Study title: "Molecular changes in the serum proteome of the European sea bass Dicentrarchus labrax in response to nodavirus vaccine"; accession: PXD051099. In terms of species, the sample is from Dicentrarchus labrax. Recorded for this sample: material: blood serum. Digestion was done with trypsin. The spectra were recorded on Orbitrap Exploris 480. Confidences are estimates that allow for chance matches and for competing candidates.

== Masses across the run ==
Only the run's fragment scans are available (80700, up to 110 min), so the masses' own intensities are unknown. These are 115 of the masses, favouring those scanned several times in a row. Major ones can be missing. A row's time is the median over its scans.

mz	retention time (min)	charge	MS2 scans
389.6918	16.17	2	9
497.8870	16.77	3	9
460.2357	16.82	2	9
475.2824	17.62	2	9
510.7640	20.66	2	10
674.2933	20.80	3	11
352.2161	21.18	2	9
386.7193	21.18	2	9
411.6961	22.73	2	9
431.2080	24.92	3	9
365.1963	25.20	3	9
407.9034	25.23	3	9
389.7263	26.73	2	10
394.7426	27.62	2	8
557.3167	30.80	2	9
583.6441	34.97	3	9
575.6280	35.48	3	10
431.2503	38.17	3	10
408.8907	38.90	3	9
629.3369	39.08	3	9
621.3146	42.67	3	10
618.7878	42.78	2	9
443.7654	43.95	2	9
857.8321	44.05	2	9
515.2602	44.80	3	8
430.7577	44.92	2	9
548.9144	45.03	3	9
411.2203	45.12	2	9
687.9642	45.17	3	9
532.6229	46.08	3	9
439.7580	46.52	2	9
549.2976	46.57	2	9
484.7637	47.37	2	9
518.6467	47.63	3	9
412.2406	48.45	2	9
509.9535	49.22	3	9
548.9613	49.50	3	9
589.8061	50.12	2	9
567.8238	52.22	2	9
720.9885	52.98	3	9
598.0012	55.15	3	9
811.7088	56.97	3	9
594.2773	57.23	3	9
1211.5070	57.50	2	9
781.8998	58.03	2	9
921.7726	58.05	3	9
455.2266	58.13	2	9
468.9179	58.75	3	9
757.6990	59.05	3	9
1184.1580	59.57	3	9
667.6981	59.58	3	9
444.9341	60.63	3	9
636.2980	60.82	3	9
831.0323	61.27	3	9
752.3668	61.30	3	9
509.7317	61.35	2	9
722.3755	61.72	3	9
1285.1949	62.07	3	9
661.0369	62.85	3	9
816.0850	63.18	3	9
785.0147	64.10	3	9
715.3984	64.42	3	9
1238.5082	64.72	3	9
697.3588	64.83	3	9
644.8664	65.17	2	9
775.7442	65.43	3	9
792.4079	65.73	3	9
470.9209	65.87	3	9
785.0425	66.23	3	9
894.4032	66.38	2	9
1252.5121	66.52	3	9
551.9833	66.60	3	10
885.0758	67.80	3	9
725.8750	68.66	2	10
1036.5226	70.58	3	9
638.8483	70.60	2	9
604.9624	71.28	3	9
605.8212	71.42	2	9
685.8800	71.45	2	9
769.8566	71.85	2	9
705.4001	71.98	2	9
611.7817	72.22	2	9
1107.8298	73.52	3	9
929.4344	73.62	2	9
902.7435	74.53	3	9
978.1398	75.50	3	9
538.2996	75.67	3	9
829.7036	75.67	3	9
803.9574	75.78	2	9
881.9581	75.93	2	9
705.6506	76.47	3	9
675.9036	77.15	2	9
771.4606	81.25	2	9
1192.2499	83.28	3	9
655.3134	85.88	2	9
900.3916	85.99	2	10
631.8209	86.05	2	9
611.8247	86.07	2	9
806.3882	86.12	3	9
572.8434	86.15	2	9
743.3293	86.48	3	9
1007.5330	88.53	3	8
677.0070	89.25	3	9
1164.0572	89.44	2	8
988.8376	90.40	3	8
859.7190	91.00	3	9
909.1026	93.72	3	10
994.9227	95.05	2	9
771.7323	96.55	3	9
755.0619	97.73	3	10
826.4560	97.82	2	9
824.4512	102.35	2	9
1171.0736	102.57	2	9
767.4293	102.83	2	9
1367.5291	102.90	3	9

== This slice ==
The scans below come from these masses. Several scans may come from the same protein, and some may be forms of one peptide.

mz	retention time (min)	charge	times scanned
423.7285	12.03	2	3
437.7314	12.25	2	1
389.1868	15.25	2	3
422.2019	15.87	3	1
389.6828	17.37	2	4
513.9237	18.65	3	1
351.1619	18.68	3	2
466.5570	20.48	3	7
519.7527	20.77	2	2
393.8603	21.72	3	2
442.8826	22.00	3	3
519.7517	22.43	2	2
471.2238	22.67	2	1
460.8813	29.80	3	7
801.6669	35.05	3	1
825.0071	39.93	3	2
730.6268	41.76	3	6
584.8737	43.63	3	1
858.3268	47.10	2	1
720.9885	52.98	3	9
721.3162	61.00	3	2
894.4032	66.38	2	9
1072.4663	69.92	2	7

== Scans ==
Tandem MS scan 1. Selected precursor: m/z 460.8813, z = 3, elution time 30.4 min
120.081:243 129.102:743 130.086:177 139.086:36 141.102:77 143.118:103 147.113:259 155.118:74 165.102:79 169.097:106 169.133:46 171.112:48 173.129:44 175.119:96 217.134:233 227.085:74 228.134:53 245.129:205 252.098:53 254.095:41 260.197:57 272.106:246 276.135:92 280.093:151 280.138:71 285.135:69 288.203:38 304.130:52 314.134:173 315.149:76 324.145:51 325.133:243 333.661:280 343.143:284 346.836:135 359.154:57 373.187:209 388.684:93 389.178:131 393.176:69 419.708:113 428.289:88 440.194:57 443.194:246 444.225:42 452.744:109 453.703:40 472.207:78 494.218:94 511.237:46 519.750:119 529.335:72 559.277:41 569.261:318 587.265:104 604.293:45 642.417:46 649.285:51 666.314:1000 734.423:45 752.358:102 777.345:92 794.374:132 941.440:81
Assignments: 175.119 (y(1) +R), 472.207 (y(3) +HC[+57.0215]), 569.261 (y(4) +P), 285.135 (y(4)++), 666.314 (y(5) +P), 333.661 (y(5)++), 794.374 (y(6) +Q), 941.440 (y(7) +F), 519.750 (y(8)++ +P), 346.836 (y(8)+++), 272.106 (b(2) +C[+39.9949]K), 343.143 (b(3) +A), 440.194 (b(4) +P), 587.265 (b(5) +F), 649.285 (y(5)-NH3), 777.345 (y(6)-NH3), 389.178 (y(6)-NH3++), 511.237 (y(8)-NH3++), 254.095 (b(2)-H2O), 325.133 (b(3)-H2O), 315.149 (a(3)), 141.102 (int. AP-CO), 169.097 (int. AP), 217.134 (int. PF-CO), 245.129 (int. PF), 276.135 (int. FQ), 373.187 (int. PFQ), 444.225 (int. APFQ), 120.081 (imm F)
Sequence: C[+39.9949]KAPFQPPHC[+57.0215]R
Conf.: leaning
Protein: trypsin (A0A8C4NXA2), if the peptide is right

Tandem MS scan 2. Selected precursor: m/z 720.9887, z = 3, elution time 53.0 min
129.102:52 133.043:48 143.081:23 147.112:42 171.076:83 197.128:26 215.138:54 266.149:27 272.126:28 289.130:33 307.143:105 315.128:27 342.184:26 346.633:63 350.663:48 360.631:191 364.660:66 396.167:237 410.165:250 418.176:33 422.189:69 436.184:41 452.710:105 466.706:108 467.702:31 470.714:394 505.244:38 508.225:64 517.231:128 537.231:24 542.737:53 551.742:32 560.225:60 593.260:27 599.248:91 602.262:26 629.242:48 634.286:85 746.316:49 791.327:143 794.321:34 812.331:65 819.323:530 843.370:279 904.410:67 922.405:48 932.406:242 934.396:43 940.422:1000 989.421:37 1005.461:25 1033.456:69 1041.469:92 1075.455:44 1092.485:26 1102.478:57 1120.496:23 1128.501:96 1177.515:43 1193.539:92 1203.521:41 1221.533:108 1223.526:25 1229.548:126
Assignments: 147.112 (y(1) +K), 307.143 (y(2) +C[+57.0215]), 436.184 (y(3) +E), 599.248 (y(4) +Y), 746.316 (y(5) +F), 843.370 (y(6) +P), 422.189 (y(6)++), 940.422 (y(7) +P), 470.714 (y(7)++), 1041.469 (y(8) +T), 1128.501 (y(9) +S), 1229.548 (y(10) +T), 560.225 (b(5)), 360.631 (b(6)++ +C[+57.0215]), 819.323 (b(7) +V), 410.165 (b(7)++), 932.406 (b(8) +L), 466.706 (b(8)++), 1033.456 (b(9) +T), 517.231 (b(9)++), 1221.533 (b(11) +ST), 129.102 (y(1)-H2O), 418.176 (y(3)-H2O), 364.660 (y(5)-H2O++), 922.405 (y(7)-H2O), 508.225 (b(9)-H2O++), 1102.478 (b(10)-H2O), 551.742 (b(10)-H2O++), 1203.521 (b(11)-H2O), 602.262 (b(11)-H2O++), 133.043 (a(1)), 791.327 (a(7)), 904.410 (a(8)), 1005.461 (a(9)), 1193.539 (a(11)), 197.128 (int. LT-H2O), 215.138 (int. LT), 505.244 (int. PPFY), 537.231 (int. PFYE), 634.286 (int. PPFYE), 794.321 (int. PPFYEC[+57.0215])
Sequence: C[+57.0215]GRGEC[+57.0215]VLTSTPPFYEC[+57.0215]K
Conf.: confident
Protein: trypsin (A0A8C4NXA2)

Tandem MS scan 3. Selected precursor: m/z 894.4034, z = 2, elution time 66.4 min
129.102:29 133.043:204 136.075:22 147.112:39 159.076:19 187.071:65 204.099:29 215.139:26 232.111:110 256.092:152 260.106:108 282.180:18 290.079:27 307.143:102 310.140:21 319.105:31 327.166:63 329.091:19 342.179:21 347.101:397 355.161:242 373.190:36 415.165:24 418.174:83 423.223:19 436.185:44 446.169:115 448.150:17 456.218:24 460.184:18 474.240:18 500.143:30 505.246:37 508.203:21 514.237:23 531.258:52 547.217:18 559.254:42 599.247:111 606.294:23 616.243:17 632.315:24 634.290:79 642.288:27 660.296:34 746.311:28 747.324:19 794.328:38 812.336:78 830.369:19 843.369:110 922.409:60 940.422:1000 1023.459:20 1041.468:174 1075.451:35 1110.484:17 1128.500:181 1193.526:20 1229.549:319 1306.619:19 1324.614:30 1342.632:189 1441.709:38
Relative to scan 2, the neutral mass is about 373.15 Da lighter. Shared peaks include that scan's y(3), y(4), y(5), y(6), y(7), y(8), y(9) and y(10). Shifted by that mass: scan 2's b(5) to 187.071 (b(2) here), b(7) to 446.169 (b(4) here), b(8) to 559.254 (b(5) here), b(9) to 660.296 (b(6) here).
Assignments: 147.112 (y(1) +K), 307.143 (y(2) +C[+57.0215]), 436.185 (y(3) +E), 599.247 (y(4) +Y), 746.311 (y(5) +F), 843.369 (y(6) +P), 940.422 (y(7) +P), 1041.468 (y(8) +T), 1128.500 (y(9) +S), 1229.549 (y(10) +T), 1342.632 (y(11) +L), 1441.709 (y(12) +V), 187.071 (b(2) +GE), 347.101 (b(3) +C[+57.0215]), 446.169 (b(4) +V), 559.254 (b(5) +L), 660.296 (b(6) +T), 129.102 (y(1)-H2O), 418.174 (y(3)-H2O), 922.409 (y(7)-H2O), 1023.459 (y(8)-H2O), 1110.484 (y(9)-H2O), 1324.614 (y(11)-H2O), 329.091 (b(3)-H2O), 642.288 (b(6)-H2O), 830.369 (b(8)-H2O), 159.076 (a(2)), 319.105 (a(3)), 531.258 (a(5)), 215.139 (int. LT), 232.111 (int. C[+57.0215]V-CO), 260.106 (int. C[+57.0215]V), 290.079 (int. EC[+57.0215]), 342.179 (int. PPF), 373.190 (int. C[+57.0215]VL), 474.240 (int. C[+57.0215]VLT), 505.246 (int. PPFY), 634.290 (int. PPFYE), 133.043 (imm C(cam)), 136.075 (imm Y)
Sequence: GEC[+57.0215]VLTSTPPFYEC[+57.0215]K
Conf.: confident
Protein: trypsin (A0A8C4NXA2)

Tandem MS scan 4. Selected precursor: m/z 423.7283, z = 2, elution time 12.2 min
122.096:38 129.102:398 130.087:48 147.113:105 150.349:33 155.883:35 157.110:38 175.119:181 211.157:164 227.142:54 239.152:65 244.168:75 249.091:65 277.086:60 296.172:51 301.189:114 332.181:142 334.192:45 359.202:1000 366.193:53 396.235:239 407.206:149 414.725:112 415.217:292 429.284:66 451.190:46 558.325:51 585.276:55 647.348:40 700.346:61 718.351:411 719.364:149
Assignments: 147.113 (y(1) +K), 244.168 (y(2) +P), 301.189 (y(3) +G), 429.284 (y(4) +K), 558.325 (y(5) +E), 718.351 (y(6) +C[+57.0215]), 700.346 (b(6)), 129.102 (y(1)-H2O), 130.087 (y(1)-NH3), 227.142 (y(2)-NH3), 585.276 (b(5)-H2O), 414.725 (p-H2O++), 415.217 (p-NH3++)
Sequence: KC[+57.0215]EKGPK
Conf.: confident
Protein: trypsin (A0A8C4NXA2)

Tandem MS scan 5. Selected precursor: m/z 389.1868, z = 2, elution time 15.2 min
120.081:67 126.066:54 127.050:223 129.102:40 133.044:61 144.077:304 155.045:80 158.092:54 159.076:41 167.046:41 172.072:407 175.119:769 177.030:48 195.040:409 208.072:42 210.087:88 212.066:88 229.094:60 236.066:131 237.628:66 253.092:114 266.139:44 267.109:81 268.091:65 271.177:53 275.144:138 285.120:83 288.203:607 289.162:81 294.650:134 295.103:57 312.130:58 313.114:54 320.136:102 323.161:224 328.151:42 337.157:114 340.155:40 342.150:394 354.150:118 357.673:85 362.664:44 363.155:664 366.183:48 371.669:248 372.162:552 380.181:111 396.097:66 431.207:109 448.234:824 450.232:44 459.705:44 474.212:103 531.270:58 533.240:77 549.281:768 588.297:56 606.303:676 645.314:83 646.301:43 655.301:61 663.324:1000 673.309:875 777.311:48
Assignments: 175.119 (y(1) +R), 288.203 (y(2) +I), 448.234 (y(3) +C[+57.0215]), 549.281 (y(4) +T), 275.144 (y(4)++), 606.303 (y(5) +G), 663.324 (y(6) +G), 172.072 (b(2) +NG), 229.094 (b(3) +G), 158.092 (y(1)-NH3), 271.177 (y(2)-NH3), 431.207 (y(3)-NH3), 531.270 (y(4)-H2O), 266.139 (y(4)-H2O++), 588.297 (y(5)-H2O), 294.650 (y(5)-H2O++), 645.314 (y(6)-H2O), 646.301 (y(6)-NH3), 323.161 (y(6)-H2O++), 155.045 (b(2)-NH3), 212.066 (b(3)-NH3), 312.130 (b(4)-H2O), 313.114 (b(4)-NH3), 144.077 (a(2)), 380.181 (p-H2O++), 159.076 (int. GT), 133.044 (imm C(cam))
Sequence: NGGTC[+57.0215]IR
Conf.: confident
Protein: trypsin (A0A8C4NXA2)

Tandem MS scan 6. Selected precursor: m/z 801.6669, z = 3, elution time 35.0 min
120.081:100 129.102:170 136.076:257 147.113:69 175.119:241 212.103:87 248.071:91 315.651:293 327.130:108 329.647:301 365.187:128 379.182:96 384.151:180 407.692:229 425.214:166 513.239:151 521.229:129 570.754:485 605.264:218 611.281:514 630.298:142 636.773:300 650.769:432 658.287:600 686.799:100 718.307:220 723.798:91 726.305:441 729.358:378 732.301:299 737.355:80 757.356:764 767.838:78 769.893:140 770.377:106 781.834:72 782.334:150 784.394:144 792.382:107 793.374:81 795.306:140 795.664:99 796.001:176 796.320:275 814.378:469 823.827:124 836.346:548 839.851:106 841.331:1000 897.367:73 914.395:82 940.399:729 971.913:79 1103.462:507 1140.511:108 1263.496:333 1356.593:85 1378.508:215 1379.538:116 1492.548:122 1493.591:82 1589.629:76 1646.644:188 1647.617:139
Assignments: 175.119 (y(1) +R), 425.214 (y(3) +SY), 611.281 (y(5) +GE), 726.305 (y(6) +D), 841.331 (y(7) +D), 940.399 (y(8) +V), 1103.462 (y(9) +Y), 1263.496 (y(10) +C[+57.0215]), 1589.629 (y(13) +PND), 795.306 (y(13)++), 1646.644 (y(14) +G), 823.827 (y(14)++), 521.229 (b(4)), 658.287 (b(5) +H), 329.647 (b(5)++), 757.356 (b(6) +V), 379.182 (b(6)++), 814.378 (b(7) +G), 407.692 (b(7)++), 513.239 (b(9)++ +PN), 570.754 (b(10)++ +D), 650.769 (b(11)++ +C[+57.0215]), 732.301 (b(12)++ +Y), 781.834 (b(13)++ +V), 729.358 (a(6)), 795.664 (p-H2O+++), 212.103 (int. PN), 327.130 (int. PND), 384.151 (int. GPND), 120.081 (imm F), 136.076 (imm Y), 796.001 (p-H2O+++ M+1)
Sequence: GRFC[+57.0215]HVGPNDC[+57.0215]YVDDGESYR
Conf.: confident
Protein: trypsin (A0A8C4NXA2)

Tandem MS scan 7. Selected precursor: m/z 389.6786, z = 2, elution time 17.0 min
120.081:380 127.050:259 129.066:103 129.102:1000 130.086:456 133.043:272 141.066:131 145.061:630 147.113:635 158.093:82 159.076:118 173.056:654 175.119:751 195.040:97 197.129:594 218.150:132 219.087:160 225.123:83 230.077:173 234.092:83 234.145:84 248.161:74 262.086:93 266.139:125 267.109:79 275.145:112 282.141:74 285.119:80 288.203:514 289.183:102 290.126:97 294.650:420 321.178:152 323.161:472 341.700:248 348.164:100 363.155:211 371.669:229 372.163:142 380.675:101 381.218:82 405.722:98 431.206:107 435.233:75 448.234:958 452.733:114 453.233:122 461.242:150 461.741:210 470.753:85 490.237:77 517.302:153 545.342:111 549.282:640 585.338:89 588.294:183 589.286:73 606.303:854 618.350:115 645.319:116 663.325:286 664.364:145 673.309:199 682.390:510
Against scan 5, this peptide measures about 0.98 Da heavier. The peaks in common include scan 5's y(1), y(2), y(3), y(4), y(4)++, y(5) and y(6). Shifted by that mass: that scan's b(2) to 173.056, b(3) to 230.077.
Assignments: 175.119 (y(1) +R), 288.203 (y(2) +I), 448.234 (y(3) +C[+57.0215]), 549.282 (y(4) +T), 275.145 (y(4)++), 606.303 (y(5) +G), 663.325 (y(6) +G), 173.056 (b(2) +N[+0.9840]G), 230.077 (b(3) +G), 158.093 (y(1)-NH3), 431.206 (y(3)-NH3), 266.139 (y(4)-H2O++), 588.294 (y(5)-H2O), 294.650 (y(5)-H2O++), 645.319 (y(6)-H2O), 323.161 (y(6)-H2O++), 145.061 (a(2)), 380.675 (p-H2O++), 141.066 (int. GT-H2O), 159.076 (int. GT), 234.092 (int. TC[+57.0215]-CO), 262.086 (int. TC[+57.0215]), 133.043 (imm C(cam))
Sequence: N[+0.9840]GGTC[+57.0215]IR
Conf.: confident
Protein: trypsin (A0A8C4NXA2)

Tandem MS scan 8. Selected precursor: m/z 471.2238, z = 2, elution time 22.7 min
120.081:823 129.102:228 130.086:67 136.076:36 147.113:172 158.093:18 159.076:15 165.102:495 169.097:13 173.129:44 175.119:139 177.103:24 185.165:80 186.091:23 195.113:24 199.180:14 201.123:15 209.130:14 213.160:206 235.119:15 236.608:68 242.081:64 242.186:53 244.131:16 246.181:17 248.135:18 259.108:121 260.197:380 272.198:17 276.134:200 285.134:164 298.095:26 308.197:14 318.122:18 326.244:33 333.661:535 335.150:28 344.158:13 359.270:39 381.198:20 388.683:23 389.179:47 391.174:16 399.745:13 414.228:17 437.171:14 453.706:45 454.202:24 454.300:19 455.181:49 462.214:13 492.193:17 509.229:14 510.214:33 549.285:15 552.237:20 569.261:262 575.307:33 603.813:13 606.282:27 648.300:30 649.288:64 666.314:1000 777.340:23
Assignments: 175.119 (y(1) +R), 335.150 (y(2) +C[+57.0215]), 569.261 (y(4) +PH), 285.134 (y(4)++), 666.314 (y(5) +P), 333.661 (y(5)++), 276.134 (b(2) +FQ), 158.093 (y(1)-NH3), 318.122 (y(2)-NH3), 454.202 (y(3)-H2O), 455.181 (y(3)-NH3), 552.237 (y(4)-NH3), 649.288 (y(5)-NH3), 777.340 (y(6)-NH3), 389.179 (y(6)-NH3++), 259.108 (b(2)-NH3), 462.214 (p-H2O++), 195.113 (int. PP), 235.119 (int. PH), 298.095 (int. HC[+57.0215]), 120.081 (imm F)
Sequence: FQPPHC[+57.0215]R
Conf.: fairly confident
Protein: trypsin (A0A8C4NXA2)

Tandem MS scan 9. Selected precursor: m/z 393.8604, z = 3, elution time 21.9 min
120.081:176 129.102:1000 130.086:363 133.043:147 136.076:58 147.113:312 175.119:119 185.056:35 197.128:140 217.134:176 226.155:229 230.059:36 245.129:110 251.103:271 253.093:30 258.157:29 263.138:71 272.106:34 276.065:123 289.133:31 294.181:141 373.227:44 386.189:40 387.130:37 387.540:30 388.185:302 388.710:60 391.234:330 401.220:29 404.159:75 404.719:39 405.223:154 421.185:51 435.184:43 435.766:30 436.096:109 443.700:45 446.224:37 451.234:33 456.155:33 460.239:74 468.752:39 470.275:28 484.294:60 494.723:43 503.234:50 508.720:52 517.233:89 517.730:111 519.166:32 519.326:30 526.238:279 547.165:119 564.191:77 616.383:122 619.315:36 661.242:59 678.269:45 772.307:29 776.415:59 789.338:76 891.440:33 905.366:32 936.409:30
Assignments: 147.113 (y(1) +K), 294.181 (y(2) +F), 391.234 (y(3) +P), 519.326 (y(4) +K), 616.383 (y(5) +P), 776.415 (y(6) +C[+57.0215]), 388.710 (y(6)++), 891.440 (y(7) +D), 446.224 (y(7)++), 526.238 (y(8)++ +C[+57.0215]), 289.133 (b(2) +KC[+57.0215]), 404.159 (b(3) +D), 564.191 (b(4) +C[+57.0215]), 661.242 (b(5) +P), 789.338 (b(6) +K), 443.700 (b(7)++ +P), 517.233 (b(8)++ +F), 129.102 (y(1)-H2O), 130.086 (y(1)-NH3), 373.227 (y(3)-H2O), 517.730 (y(8)-NH3++), 272.106 (b(2)-NH3), 387.130 (b(3)-NH3), 547.165 (b(4)-NH3), 772.307 (b(6)-NH3), 435.184 (b(7)-NH3++), 508.720 (b(8)-NH3++), 388.185 (p-NH3+++), 217.134 (int. PF-CO), 226.155 (int. PK), 245.129 (int. PF), 276.065 (int. C[+57.0215]D), 386.189 (int. C[+57.0215]PK), 436.096 (int. C[+57.0215]DC[+57.0215]), 470.275 (int. PKPF), 120.081 (imm F), 133.043 (imm C(cam))
Sequence: KC[+57.0215]DC[+57.0215]PKPFK
Conf.: confident
Protein: trypsin (A0A8C4NXA2)

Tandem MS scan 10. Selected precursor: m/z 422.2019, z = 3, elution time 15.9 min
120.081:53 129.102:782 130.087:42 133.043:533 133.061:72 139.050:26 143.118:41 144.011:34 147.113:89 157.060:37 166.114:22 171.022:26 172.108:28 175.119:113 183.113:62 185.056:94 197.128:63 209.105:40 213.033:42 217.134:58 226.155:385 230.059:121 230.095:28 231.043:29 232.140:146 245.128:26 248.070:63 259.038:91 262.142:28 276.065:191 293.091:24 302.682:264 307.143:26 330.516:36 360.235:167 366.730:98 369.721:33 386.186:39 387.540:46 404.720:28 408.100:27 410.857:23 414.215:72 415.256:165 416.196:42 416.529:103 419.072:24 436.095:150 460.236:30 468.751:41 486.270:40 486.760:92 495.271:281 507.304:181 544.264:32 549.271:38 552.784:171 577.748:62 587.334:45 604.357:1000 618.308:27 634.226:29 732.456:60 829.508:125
Assignments: 175.119 (y(1) +R), 232.140 (y(2) +G), 360.235 (y(3) +K), 507.304 (y(4) +F), 604.357 (y(5) +P), 302.682 (y(5)++), 732.456 (y(6) +K), 366.730 (y(6)++), 829.508 (y(7) +P), 415.256 (y(7)++), 495.271 (y(8)++ +C[+57.0215]), 330.516 (y(8)+++), 552.784 (y(9)++ +D), 276.065 (b(2) +C[+57.0215]D), 436.095 (b(3) +C[+57.0215]), 172.108 (y(3)-NH3++), 587.334 (y(5)-NH3), 486.760 (y(8)-NH3++), 133.043 (a(1)), 248.070 (a(2)), 408.100 (a(3)), 416.196 (p-H2O+++), 416.529 (p-NH3+++), 217.134 (int. PF-CO), 226.155 (int. PK), 245.128 (int. PF), 386.186 (int. C[+57.0215]PK), 120.081 (imm F)
Sequence: C[+57.0215]DC[+57.0215]PKPFKGR
Conf.: confident
Protein: trypsin (A0A8C4NXA2)

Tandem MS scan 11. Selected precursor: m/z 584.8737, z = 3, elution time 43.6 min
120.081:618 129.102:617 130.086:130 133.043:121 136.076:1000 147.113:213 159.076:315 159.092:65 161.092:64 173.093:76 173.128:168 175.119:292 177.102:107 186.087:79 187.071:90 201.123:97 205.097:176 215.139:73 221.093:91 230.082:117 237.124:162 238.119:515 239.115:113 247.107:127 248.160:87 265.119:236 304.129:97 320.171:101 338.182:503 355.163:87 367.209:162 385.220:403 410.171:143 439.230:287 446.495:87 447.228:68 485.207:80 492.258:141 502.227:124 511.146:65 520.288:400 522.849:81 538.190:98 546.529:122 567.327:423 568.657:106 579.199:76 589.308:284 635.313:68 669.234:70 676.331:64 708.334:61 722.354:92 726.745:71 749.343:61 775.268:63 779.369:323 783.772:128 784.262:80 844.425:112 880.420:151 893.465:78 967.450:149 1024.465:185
Assignments: 175.119 (y(1) +R), 338.182 (y(2) +Y), 492.258 (y(4) +PG), 589.308 (y(5) +P), 749.343 (y(6) +C[+57.0215]), 669.234 (y(10)++), 726.745 (y(11)++ +D), 783.772 (y(12)++ +N), 522.849 (y(12)+++), 546.529 (y(13)+++ +A), 187.071 (b(2) +DA), 320.171 (y(2)-H2O), 238.119 (y(4)-NH3++), 775.268 (y(12)-NH3++), 159.076 (a(2)), 579.199 (p-NH3+++), 120.081 (imm F), 133.043 (imm C(cam)), 136.076 (imm Y)
Sequence: DANDFDC[+57.0215]QC[+57.0215]PPGYR with a calcium ion in place of two protons (+37.947 Da) (unlocalised)
Conf.: fairly confident
Protein: trypsin (A0A8C4NXA2)

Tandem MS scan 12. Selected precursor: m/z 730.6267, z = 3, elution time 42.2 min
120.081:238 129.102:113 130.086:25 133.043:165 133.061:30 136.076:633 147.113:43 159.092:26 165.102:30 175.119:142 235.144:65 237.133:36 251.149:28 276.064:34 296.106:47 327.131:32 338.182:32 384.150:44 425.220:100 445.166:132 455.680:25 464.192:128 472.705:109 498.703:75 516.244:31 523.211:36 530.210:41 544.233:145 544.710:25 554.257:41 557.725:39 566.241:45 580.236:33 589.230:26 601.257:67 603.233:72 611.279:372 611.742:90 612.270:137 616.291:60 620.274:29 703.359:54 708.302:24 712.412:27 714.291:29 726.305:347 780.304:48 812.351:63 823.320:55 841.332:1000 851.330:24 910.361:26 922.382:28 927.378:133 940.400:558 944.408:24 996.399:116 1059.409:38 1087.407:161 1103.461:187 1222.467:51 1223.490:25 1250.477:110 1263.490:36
Relative to scan 6, this peptide measures about 213.12 Da lighter. The peaks in common include scan 6's y(1), y(5), y(6), y(7), y(8), y(9) and y(10). Shifted by that mass, divided by the ion's charge: that scan's b(5) to 445.166 (b(3) here), b(6) to 544.233 (b(4) here), b(7) to 601.257 (b(5) here), b(10)++ to 464.192 (b(8)++ here).
Assignments: 175.119 (y(1) +R), 338.182 (y(2) +Y), 554.257 (y(4) +ES), 611.279 (y(5) +G), 726.305 (y(6) +D), 841.332 (y(7) +D), 940.400 (y(8) +V), 1103.461 (y(9) +Y), 1263.490 (y(10) +C[+57.0215]), 445.166 (b(3) +FC[+57.0215]H), 544.233 (b(4) +V), 601.257 (b(5) +G), 812.351 (b(7) +PN), 927.378 (b(8) +D), 464.192 (b(8)++), 1087.407 (b(9) +C[+57.0215]), 1250.477 (b(10) +Y), 708.302 (y(6)-H2O), 823.320 (y(7)-H2O), 922.382 (y(8)-H2O), 455.680 (b(8)-NH3++), 1059.409 (a(9)), 237.133 (int. HV), 276.064 (int. DC[+57.0215]), 327.131 (int. PND), 384.150 (int. GPND), 120.081 (imm F), 133.043 (imm C(cam)), 136.076 (imm Y)
Sequence: FC[+57.0215]HVGPNDC[+57.0215]YVDDGESYR
Conf.: confident
Protein: trypsin (A0A8C4NXA2)

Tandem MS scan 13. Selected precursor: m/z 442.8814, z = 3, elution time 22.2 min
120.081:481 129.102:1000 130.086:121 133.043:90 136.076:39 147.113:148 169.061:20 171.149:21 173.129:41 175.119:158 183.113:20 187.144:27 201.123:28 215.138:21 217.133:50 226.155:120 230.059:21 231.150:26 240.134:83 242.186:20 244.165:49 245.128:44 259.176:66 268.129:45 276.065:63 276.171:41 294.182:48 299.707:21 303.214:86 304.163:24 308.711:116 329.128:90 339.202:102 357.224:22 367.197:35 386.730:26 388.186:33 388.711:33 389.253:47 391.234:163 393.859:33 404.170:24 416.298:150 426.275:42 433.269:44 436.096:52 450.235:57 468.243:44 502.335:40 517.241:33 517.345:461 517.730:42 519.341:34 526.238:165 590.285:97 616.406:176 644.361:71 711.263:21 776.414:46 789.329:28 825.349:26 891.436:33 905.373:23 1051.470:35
Against scan 9, this peptide measures about 147.06 Da heavier. Shared peaks include scan 9's y(1), y(2), y(3), y(6), y(6)++, y(7) and y(8)++. Moved by the same mass: scan 9's b(4) to 711.263 (b(5) here).
Assignments: 147.113 (y(1) +K), 294.182 (y(2) +F), 391.234 (y(3) +P), 776.414 (y(6) +C[+57.0215]PK), 388.711 (y(6)++), 891.436 (y(7) +D), 1051.470 (y(8) +C[+57.0215]), 526.238 (y(8)++), 590.285 (y(9)++ +K), 393.859 (y(9)+++), 276.171 (b(2) +FK), 711.263 (b(5) +C[+57.0215]DC[+57.0215]), 129.102 (y(1)-H2O), 130.086 (y(1)-NH3), 517.730 (y(8)-NH3++), 436.096 (int. C[+57.0215]DC[+57.0215]), 120.081 (imm F), 133.043 (imm C(cam))
Sequence: FKC[+57.0215]DC[+57.0215]PKPFK
Conf.: confident
Protein: trypsin (A0A8C4NXA2)

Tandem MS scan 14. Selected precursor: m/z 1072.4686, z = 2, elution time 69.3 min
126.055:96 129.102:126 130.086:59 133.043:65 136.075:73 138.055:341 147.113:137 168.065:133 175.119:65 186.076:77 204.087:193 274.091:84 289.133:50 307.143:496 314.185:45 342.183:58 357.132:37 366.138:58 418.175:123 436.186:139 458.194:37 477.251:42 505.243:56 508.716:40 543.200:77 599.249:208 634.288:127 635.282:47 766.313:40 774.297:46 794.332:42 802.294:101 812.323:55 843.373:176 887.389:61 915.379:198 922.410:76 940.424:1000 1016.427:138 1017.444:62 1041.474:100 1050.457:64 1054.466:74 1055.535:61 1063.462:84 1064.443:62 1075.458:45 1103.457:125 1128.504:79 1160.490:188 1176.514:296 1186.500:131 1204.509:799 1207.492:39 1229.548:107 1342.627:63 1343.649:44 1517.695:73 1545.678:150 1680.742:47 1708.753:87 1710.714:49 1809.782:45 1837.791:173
Against scan 2, this peptide measures about 17.02 Da lighter. Recurring here: that scan's y(2), y(3), y(4), y(6), y(7), y(8), y(9) and y(10). Moved by the same mass, divided by the ion's charge: that scan's b(5) to 543.200, b(7) to 802.294, b(8) to 915.379, b(9) to 1016.427, b(9)++ to 508.716.
Assignments: 147.113 (y(1) +K), 307.143 (y(2) +C[+57.0215]), 436.186 (y(3) +E), 599.249 (y(4) +Y), 843.373 (y(6) +PF), 940.424 (y(7) +P), 1041.474 (y(8) +T), 1128.504 (y(9) +S), 1229.548 (y(10) +T), 1342.627 (y(11) +L), 357.132 (b(3) +C[+39.9949]GR), 543.200 (b(5) +GE), 802.294 (b(7) +C[+57.0215]V), 915.379 (b(8) +L), 1016.427 (b(9) +T), 508.716 (b(9)++), 1103.457 (b(10) +S), 1204.509 (b(11) +T), 1545.678 (b(14) +PPF), 1708.753 (b(15) +Y), 1837.791 (b(16) +E), 129.102 (y(1)-H2O), 130.086 (y(1)-NH3), 289.133 (y(2)-H2O), 418.175 (y(3)-H2O), 922.410 (y(7)-H2O), 1186.500 (b(11)-H2O), 774.297 (a(7)), 887.389 (a(8)), 1075.458 (a(10)), 1176.514 (a(11)), 1517.695 (a(14)), 1680.742 (a(15)), 1809.782 (a(16)), 1063.462 (p-H2O++), 342.183 (int. PPF), 505.243 (int. PPFY), 634.288 (int. PPFYE), 133.043 (imm C(cam)), 136.075 (imm Y)
Sequence: C[+39.9949]GRGEC[+57.0215]VLTSTPPFYEC[+57.0215]K
Conf.: leaning
Protein: trypsin (A0A8C4NXA2), if the peptide is right

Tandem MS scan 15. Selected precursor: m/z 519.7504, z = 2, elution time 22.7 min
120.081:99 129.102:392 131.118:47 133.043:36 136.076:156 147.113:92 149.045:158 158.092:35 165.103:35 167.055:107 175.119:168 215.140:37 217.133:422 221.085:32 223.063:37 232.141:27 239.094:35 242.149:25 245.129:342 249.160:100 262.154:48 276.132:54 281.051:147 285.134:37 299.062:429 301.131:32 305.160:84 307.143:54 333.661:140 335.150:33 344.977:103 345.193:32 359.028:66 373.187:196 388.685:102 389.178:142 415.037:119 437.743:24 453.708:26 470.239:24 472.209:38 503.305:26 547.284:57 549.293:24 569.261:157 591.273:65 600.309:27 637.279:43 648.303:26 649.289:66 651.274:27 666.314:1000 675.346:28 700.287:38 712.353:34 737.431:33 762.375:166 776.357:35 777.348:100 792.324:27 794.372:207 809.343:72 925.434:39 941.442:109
Against scan 8, this peptide measures about 97.05 Da heavier. The peaks in common include that scan's y(1), y(2), y(4), y(4)++, y(5) and y(5)++. Moved by the same mass: that scan's b(2) to 373.187 (b(3) here).
Assignments: 175.119 (y(1) +R), 335.150 (y(2) +C[+57.0215]), 472.209 (y(3) +H), 569.261 (y(4) +P), 285.134 (y(4)++), 666.314 (y(5) +P), 333.661 (y(5)++), 794.372 (y(6) +Q), 941.442 (y(7) +F), 245.129 (b(2) +PF), 373.187 (b(3) +Q), 470.239 (b(4) +P), 158.092 (y(1)-NH3), 649.289 (y(5)-NH3), 777.348 (y(6)-NH3), 389.178 (y(6)-NH3++), 217.133 (a(2)), 345.193 (a(3)), 276.132 (int. FQ), 120.081 (imm F), 133.043 (imm C(cam))
Sequence: PFQPPHC[+57.0215]R
Conf.: confident
Protein: trypsin (A0A8C4NXA2)

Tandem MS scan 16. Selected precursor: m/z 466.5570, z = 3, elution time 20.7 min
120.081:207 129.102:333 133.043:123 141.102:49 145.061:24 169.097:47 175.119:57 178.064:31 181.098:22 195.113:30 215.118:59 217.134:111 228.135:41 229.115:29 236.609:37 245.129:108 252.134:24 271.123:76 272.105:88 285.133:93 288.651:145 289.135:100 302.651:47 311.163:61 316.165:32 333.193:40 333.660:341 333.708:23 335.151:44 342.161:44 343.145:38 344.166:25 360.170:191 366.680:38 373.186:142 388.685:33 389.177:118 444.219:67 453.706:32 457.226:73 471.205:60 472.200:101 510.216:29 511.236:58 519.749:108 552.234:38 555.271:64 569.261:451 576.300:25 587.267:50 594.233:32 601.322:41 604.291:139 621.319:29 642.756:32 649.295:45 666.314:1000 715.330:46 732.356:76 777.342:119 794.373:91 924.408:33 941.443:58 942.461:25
Against scan 15, the neutral mass is about 359.16 Da heavier. Shared peaks include scan 15's y(1), y(2), y(4), y(4)++, y(5), y(5)++, y(6) and y(7). Moved by the same mass: that scan's b(2) to 604.291 (b(5) here), b(3) to 732.356 (b(6) here).
Assignments: 175.119 (y(1) +R), 335.151 (y(2) +C[+57.0215]), 236.609 (y(3)++ +H), 569.261 (y(4) +P), 285.133 (y(4)++), 666.314 (y(5) +P), 333.660 (y(5)++), 794.373 (y(6) +Q), 941.443 (y(7) +F), 519.749 (y(8)++ +P), 555.271 (y(9)++ +A), 289.135 (b(2) +C[+57.0215]K), 360.170 (b(3) +A), 457.226 (b(4) +P), 229.115 (b(4)++), 604.291 (b(5) +F), 302.651 (b(5)++), 732.356 (b(6) +Q), 366.680 (b(6)++), 552.234 (y(4)-NH3), 649.295 (y(5)-NH3), 777.342 (y(6)-NH3), 389.177 (y(6)-NH3++), 924.408 (y(7)-NH3), 511.236 (y(8)-NH3++), 271.123 (b(2)-H2O), 272.105 (b(2)-NH3), 342.161 (b(3)-H2O), 343.145 (b(3)-NH3), 587.267 (b(5)-NH3), 715.330 (b(6)-NH3), 133.043 (a(1)), 576.300 (a(5)), 141.102 (int. AP-CO), 169.097 (int. AP), 195.113 (int. PP), 217.134 (int. PF-CO), 245.129 (int. PF), 316.165 (int. APF), 373.186 (int. PFQ), 120.081 (imm F)
Sequence: C[+57.0215]KAPFQPPHC[+57.0215]R
Conf.: confident
Protein: trypsin (A0A8C4NXA2)

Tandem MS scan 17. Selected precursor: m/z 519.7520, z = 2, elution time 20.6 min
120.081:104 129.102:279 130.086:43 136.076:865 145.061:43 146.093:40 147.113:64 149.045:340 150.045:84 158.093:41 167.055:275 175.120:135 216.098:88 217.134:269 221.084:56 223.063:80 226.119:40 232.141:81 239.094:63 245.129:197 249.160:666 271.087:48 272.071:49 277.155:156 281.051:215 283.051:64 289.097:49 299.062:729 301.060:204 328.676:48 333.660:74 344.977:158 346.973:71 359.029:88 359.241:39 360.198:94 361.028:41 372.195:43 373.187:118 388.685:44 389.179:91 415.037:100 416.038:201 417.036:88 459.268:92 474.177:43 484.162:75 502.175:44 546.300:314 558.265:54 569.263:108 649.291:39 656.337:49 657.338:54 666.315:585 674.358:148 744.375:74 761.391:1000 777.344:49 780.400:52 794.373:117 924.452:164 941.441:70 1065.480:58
The same precursor as scan 15, but 2 min earlier. Shared peaks include scan 15's b(2), b(3), y(1), y(4), y(5), y(5)++, y(6) and y(7).
Assignments: 175.120 (y(1) +R), 569.263 (y(4) +PHC[+57.0215]), 666.315 (y(5) +P), 333.660 (y(5)++), 794.373 (y(6) +Q), 941.441 (y(7) +F), 245.129 (b(2) +PF), 373.187 (b(3) +Q), 158.093 (y(1)-NH3), 649.291 (y(5)-NH3), 777.344 (y(6)-NH3), 389.179 (y(6)-NH3++), 217.134 (a(2)), 120.081 (imm F)
Sequence: PFQPPHC[+57.0215]R
Conf.: confident
Protein: trypsin (A0A8C4NXA2)

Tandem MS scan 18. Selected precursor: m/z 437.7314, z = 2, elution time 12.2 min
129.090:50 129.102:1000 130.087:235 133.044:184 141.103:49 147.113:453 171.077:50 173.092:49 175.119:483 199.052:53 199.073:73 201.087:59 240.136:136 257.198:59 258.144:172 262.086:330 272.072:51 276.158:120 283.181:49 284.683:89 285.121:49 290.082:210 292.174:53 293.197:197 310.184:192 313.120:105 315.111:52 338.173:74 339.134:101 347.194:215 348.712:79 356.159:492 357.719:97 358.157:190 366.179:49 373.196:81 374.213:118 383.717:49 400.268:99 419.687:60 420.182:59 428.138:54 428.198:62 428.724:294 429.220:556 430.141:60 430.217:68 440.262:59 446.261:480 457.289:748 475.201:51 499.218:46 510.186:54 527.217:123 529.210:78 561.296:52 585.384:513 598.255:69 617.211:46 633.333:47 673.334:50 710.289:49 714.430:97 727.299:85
Assignments: 175.119 (y(1) +R), 400.268 (y(3) +PK), 457.289 (y(4) +G), 585.384 (y(5) +K), 293.197 (y(5)++), 714.430 (y(6) +E), 357.719 (y(6)++), 290.082 (b(2) +C[+57.0215]E), 475.201 (b(4) +KG), 440.262 (y(4)-NH3), 284.683 (y(5)-NH3++), 348.712 (y(6)-H2O++), 272.072 (b(2)-H2O), 133.044 (a(1)), 262.086 (a(2)), 428.724 (p-H2O++), 429.220 (p-NH3++), 240.136 (int. EK-H2O), 258.144 (int. EK)
Sequence: C[+57.0215]EKGPKR
Conf.: confident
Protein: trypsin (A0A8C4NXA2)

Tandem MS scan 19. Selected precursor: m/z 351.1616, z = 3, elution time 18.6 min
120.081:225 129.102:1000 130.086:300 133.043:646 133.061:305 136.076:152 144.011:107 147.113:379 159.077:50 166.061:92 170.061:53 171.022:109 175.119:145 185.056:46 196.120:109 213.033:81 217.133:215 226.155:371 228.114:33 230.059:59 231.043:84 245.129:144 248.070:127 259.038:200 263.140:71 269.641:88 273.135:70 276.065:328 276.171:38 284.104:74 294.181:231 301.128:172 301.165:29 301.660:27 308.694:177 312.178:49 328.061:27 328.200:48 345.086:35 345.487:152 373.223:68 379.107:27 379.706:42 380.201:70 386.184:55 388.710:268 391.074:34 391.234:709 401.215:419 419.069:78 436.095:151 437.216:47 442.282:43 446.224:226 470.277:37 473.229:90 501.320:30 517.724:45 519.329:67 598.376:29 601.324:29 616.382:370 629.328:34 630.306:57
Relative to scan 9, this peptide measures about 128.10 Da lighter. The peaks in common include scan 9's y(1), y(2), y(3), y(4), y(5), y(6)++ and y(7)++. Moved by the same mass: scan 9's b(3) to 276.065 (b(2) here), b(4) to 436.095 (b(3) here).
Assignments: 147.113 (y(1) +K), 294.181 (y(2) +F), 391.234 (y(3) +P), 196.120 (y(3)++), 519.329 (y(4) +K), 616.382 (y(5) +P), 308.694 (y(5)++), 388.710 (y(6)++ +C[+57.0215]), 446.224 (y(7)++ +D), 276.065 (b(2) +C[+57.0215]D), 436.095 (b(3) +C[+57.0215]), 129.102 (y(1)-H2O), 130.086 (y(1)-NH3), 276.171 (y(2)-H2O), 373.223 (y(3)-H2O), 501.320 (y(4)-H2O), 380.201 (y(6)-NH3++), 437.216 (y(7)-H2O++), 133.043 (a(1)), 248.070 (a(2)), 345.487 (p-NH3+++), 217.133 (int. PF-CO), 226.155 (int. PK), 245.129 (int. PF), 386.184 (int. C[+57.0215]PK), 470.277 (int. PKPF), 120.081 (imm F)
Sequence: C[+57.0215]DC[+57.0215]PKPFK
Conf.: confident
Protein: trypsin (A0A8C4NXA2)

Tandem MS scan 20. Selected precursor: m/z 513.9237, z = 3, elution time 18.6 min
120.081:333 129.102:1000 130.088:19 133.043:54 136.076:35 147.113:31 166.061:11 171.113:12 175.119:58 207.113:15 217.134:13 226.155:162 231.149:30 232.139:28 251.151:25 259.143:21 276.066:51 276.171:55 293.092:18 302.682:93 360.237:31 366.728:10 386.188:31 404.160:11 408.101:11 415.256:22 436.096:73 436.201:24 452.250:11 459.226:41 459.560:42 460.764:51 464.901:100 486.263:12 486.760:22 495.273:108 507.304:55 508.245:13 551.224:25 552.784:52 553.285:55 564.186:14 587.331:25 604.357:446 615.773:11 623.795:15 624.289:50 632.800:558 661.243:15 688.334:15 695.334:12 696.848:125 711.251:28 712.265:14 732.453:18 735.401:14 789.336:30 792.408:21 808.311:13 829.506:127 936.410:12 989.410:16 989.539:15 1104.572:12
Against scan 13, this peptide measures about 213.13 Da heavier. The peaks in common include scan 13's b(2). Shifted by that mass, divided by the ion's charge: scan 13's y(1) to 360.237 (y(3) here), y(2) to 507.304 (y(4) here), y(3) to 604.357 (y(5) here), y(6) to 989.539 (y(8) here), y(6)++ to 495.273 (y(8)++ here).
Assignments: 175.119 (y(1) +R), 232.139 (y(2) +G), 360.237 (y(3) +K), 507.304 (y(4) +F), 604.357 (y(5) +P), 302.682 (y(5)++), 732.453 (y(6) +K), 366.728 (y(6)++), 829.506 (y(7) +P), 415.256 (y(7)++), 989.539 (y(8) +C[+57.0215]), 495.273 (y(8)++), 1104.572 (y(9) +D), 552.784 (y(9)++), 632.800 (y(10)++ +C[+57.0215]), 696.848 (y(11)++ +K), 464.901 (y(11)+++), 276.171 (b(2) +FK), 436.201 (b(3) +C[+57.0215]), 551.224 (b(4) +D), 808.311 (b(6) +C[+57.0215]P), 936.410 (b(7) +K), 587.331 (y(5)-NH3), 486.760 (y(8)-NH3++), 623.795 (y(10)-H2O++), 624.289 (y(10)-NH3++), 688.334 (y(11)-NH3++), 259.143 (b(2)-NH3), 508.245 (p-NH3+++), 226.155 (int. PK), 276.066 (int. C[+57.0215]D), 386.188 (int. C[+57.0215]PK), 404.160 (int. KC[+57.0215]D), 436.096 (int. C[+57.0215]DC[+57.0215]), 120.081 (imm F), 133.043 (imm C(cam)), 553.285 (y(9)++ M+1)
Sequence: FKC[+57.0215]DC[+57.0215]PKPFKGR
Conf.: confident
Protein: trypsin (A0A8C4NXA2)

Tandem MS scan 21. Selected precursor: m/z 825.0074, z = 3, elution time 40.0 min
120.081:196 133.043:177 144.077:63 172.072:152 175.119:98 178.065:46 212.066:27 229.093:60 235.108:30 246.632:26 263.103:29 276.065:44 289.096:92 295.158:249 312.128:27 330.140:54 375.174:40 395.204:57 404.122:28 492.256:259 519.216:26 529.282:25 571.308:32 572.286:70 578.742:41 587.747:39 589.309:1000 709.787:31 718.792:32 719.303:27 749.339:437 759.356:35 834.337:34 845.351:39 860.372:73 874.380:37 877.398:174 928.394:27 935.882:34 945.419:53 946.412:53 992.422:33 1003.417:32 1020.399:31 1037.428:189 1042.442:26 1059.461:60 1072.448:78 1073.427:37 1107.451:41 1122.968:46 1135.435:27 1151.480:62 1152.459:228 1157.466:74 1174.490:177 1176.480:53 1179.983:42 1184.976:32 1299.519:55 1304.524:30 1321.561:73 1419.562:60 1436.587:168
Relative to scan 5, the neutral mass is about 1695.64 Da heavier. Recurring here: scan 5's b(2), b(3) and y(1). Moved by the same mass, divided by the ion's charge: scan 5's y(4)++ to 1122.968 (y(18)++ here).
Assignments: 175.119 (y(1) +R), 395.204 (y(3) +GY), 492.256 (y(4) +P), 246.632 (y(4)++), 589.309 (y(5) +P), 295.158 (y(5)++), 749.339 (y(6) +C[+57.0215]), 375.174 (y(6)++), 877.398 (y(7) +Q), 1037.428 (y(8) +C[+57.0215]), 519.216 (y(8)++), 1152.459 (y(9) +D), 1299.519 (y(10) +F), 935.882 (y(15)++), 992.422 (y(16)++ +I), 1072.448 (y(17)++ +C[+57.0215]), 1122.968 (y(18)++ +T), 1151.480 (y(19)++ +G), 1179.983 (y(20)++ +G), 172.072 (b(2) +NG), 229.093 (b(3) +G), 330.140 (b(4) +T), 759.356 (b(7) +C[+57.0215]IR), 874.380 (b(8) +D), 945.419 (b(9) +A), 1059.461 (b(10) +N), 1174.490 (b(11) +D), 587.747 (b(11)++), 1321.561 (b(12) +F), 1436.587 (b(13) +D), 718.792 (b(13)++), 572.286 (y(5)-NH3), 860.372 (y(7)-NH3), 1020.399 (y(8)-NH3), 1135.435 (y(9)-NH3), 212.066 (b(3)-NH3), 312.128 (b(4)-H2O), 928.394 (b(9)-NH3), 1042.442 (b(10)-NH3), 1157.466 (b(11)-NH3), 578.742 (b(11)-H2O++), 1304.524 (b(12)-NH3), 1419.562 (b(13)-NH3), 709.787 (b(13)-H2O++), 144.077 (a(2)), 235.108 (int. DF-CO), 263.103 (int. DF), 276.065 (int. DC[+57.0215]), 289.096 (int. C[+57.0215]Q), 404.122 (int. DC[+57.0215]Q), 120.081 (imm F), 133.043 (imm C(cam))
Sequence: NGGTC[+57.0215]IRDANDFDC[+57.0215]QC[+57.0215]PPGYR
Conf.: confident
Protein: trypsin (A0A8C4NXA2)

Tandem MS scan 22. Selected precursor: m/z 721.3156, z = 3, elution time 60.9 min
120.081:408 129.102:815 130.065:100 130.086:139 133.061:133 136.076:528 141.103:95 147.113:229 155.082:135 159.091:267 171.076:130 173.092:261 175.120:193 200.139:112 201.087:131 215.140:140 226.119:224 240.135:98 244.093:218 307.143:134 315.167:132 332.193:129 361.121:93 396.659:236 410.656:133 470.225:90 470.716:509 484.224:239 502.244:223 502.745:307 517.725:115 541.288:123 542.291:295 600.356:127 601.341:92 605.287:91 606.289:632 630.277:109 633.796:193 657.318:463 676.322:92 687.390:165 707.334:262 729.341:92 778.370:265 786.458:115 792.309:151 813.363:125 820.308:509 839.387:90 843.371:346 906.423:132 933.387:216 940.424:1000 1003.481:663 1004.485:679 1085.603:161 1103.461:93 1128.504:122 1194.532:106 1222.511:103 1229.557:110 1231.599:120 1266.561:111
Assignments: no assignments
Sequence: no peptide assigned

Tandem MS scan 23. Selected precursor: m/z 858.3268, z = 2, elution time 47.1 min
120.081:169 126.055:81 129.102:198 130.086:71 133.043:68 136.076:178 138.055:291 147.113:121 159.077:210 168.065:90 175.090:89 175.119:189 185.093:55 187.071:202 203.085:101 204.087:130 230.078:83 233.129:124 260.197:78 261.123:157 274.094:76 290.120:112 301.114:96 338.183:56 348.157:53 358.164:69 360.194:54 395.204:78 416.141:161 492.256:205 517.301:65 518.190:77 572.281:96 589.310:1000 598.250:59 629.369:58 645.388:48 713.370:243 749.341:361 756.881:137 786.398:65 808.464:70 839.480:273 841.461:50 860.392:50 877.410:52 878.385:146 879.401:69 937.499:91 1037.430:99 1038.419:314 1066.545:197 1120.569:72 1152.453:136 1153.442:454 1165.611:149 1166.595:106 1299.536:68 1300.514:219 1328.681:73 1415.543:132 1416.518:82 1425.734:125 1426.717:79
Compared with scan 11, the neutral mass is about 36.96 Da lighter. Shared peaks include scan 11's b(2), y(1), y(2), y(4), y(5) and y(6).
Assignments: 175.119 (y(1) +R), 338.183 (y(2) +Y), 395.204 (y(3) +G), 492.256 (y(4) +P), 589.310 (y(5) +P), 749.341 (y(6) +C[+57.0215]), 878.385 (y(7) +Q[+0.9840]), 1038.419 (y(8) +C[+57.0215]), 1153.442 (y(9) +D), 1300.514 (y(10) +F), 1415.543 (y(11) +D), 187.071 (b(2) +DA), 301.114 (b(3) +N), 416.141 (b(4) +D), 572.281 (y(5)-NH3), 159.077 (a(2)), 230.078 (int. ND), 120.081 (imm F), 133.043 (imm C(cam)), 136.076 (imm Y)
Sequence: DANDFDC[+57.0215]Q[+0.9840]C[+57.0215]PPGYR
Conf.: confident
Protein: trypsin (A0A8C4NXA2)

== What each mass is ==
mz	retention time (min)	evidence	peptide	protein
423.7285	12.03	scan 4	KC[+57.0215]EKGPK	trypsin (A0A8C4NXA2)
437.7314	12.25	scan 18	C[+57.0215]EKGPKR	trypsin (A0A8C4NXA2)
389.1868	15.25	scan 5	NGGTC[+57.0215]IR	trypsin (A0A8C4NXA2)
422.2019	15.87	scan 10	C[+57.0215]DC[+57.0215]PKPFKGR	trypsin (A0A8C4NXA2)
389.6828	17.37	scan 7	N[+0.9840]GGTC[+57.0215]IR	trypsin (A0A8C4NXA2)
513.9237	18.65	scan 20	FKC[+57.0215]DC[+57.0215]PKPFKGR	trypsin (A0A8C4NXA2)
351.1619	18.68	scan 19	C[+57.0215]DC[+57.0215]PKPFK	trypsin (A0A8C4NXA2)
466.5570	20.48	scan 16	C[+57.0215]KAPFQPPHC[+57.0215]R	trypsin (A0A8C4NXA2)
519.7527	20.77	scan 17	PFQPPHC[+57.0215]R	trypsin (A0A8C4NXA2)
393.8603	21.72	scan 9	KC[+57.0215]DC[+57.0215]PKPFK	trypsin (A0A8C4NXA2)
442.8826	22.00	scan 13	FKC[+57.0215]DC[+57.0215]PKPFK	trypsin (A0A8C4NXA2)
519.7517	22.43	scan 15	PFQPPHC[+57.0215]R	trypsin (A0A8C4NXA2)
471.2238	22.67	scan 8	FQPPHC[+57.0215]R	trypsin (A0A8C4NXA2)
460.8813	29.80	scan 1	C[+39.9949]KAPFQPPHC[+57.0215]R (uncertain)	trypsin (A0A8C4NXA2), if the peptide is right
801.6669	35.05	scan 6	GRFC[+57.0215]HVGPNDC[+57.0215]YVDDGESYR	trypsin (A0A8C4NXA2)
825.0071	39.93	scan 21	NGGTC[+57.0215]IRDANDFDC[+57.0215]QC[+57.0215]PPGYR	trypsin (A0A8C4NXA2)
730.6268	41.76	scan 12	FC[+57.0215]HVGPNDC[+57.0215]YVDDGESYR	trypsin (A0A8C4NXA2)
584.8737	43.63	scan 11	DANDFDC[+57.0215]QC[+57.0215]PPGYR with a calcium ion in place of two protons (+37.947 Da); the site is not settled	trypsin (A0A8C4NXA2)
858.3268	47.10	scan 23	DANDFDC[+57.0215]Q[+0.9840]C[+57.0215]PPGYR	trypsin (A0A8C4NXA2)
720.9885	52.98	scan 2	C[+57.0215]GRGEC[+57.0215]VLTSTPPFYEC[+57.0215]K	trypsin (A0A8C4NXA2)
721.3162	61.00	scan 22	not assigned	-
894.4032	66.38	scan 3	GEC[+57.0215]VLTSTPPFYEC[+57.0215]K	trypsin (A0A8C4NXA2)
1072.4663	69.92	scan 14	C[+39.9949]GRGEC[+57.0215]VLTSTPPFYEC[+57.0215]K (uncertain)	trypsin (A0A8C4NXA2), if the peptide is right

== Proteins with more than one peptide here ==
- Scans 2, 3, 4, 5, 6, 7, 8, 9, 10, 11, 12, 13, 15, 16, 17, 18, 19, 20, 21 and 23: 17 peptides of trypsin (A0A8C4NXA2). These scans cover residues 85-104, 110-138 and 150-190 of its 579 residues. Scans 1 and 14 may belong here too.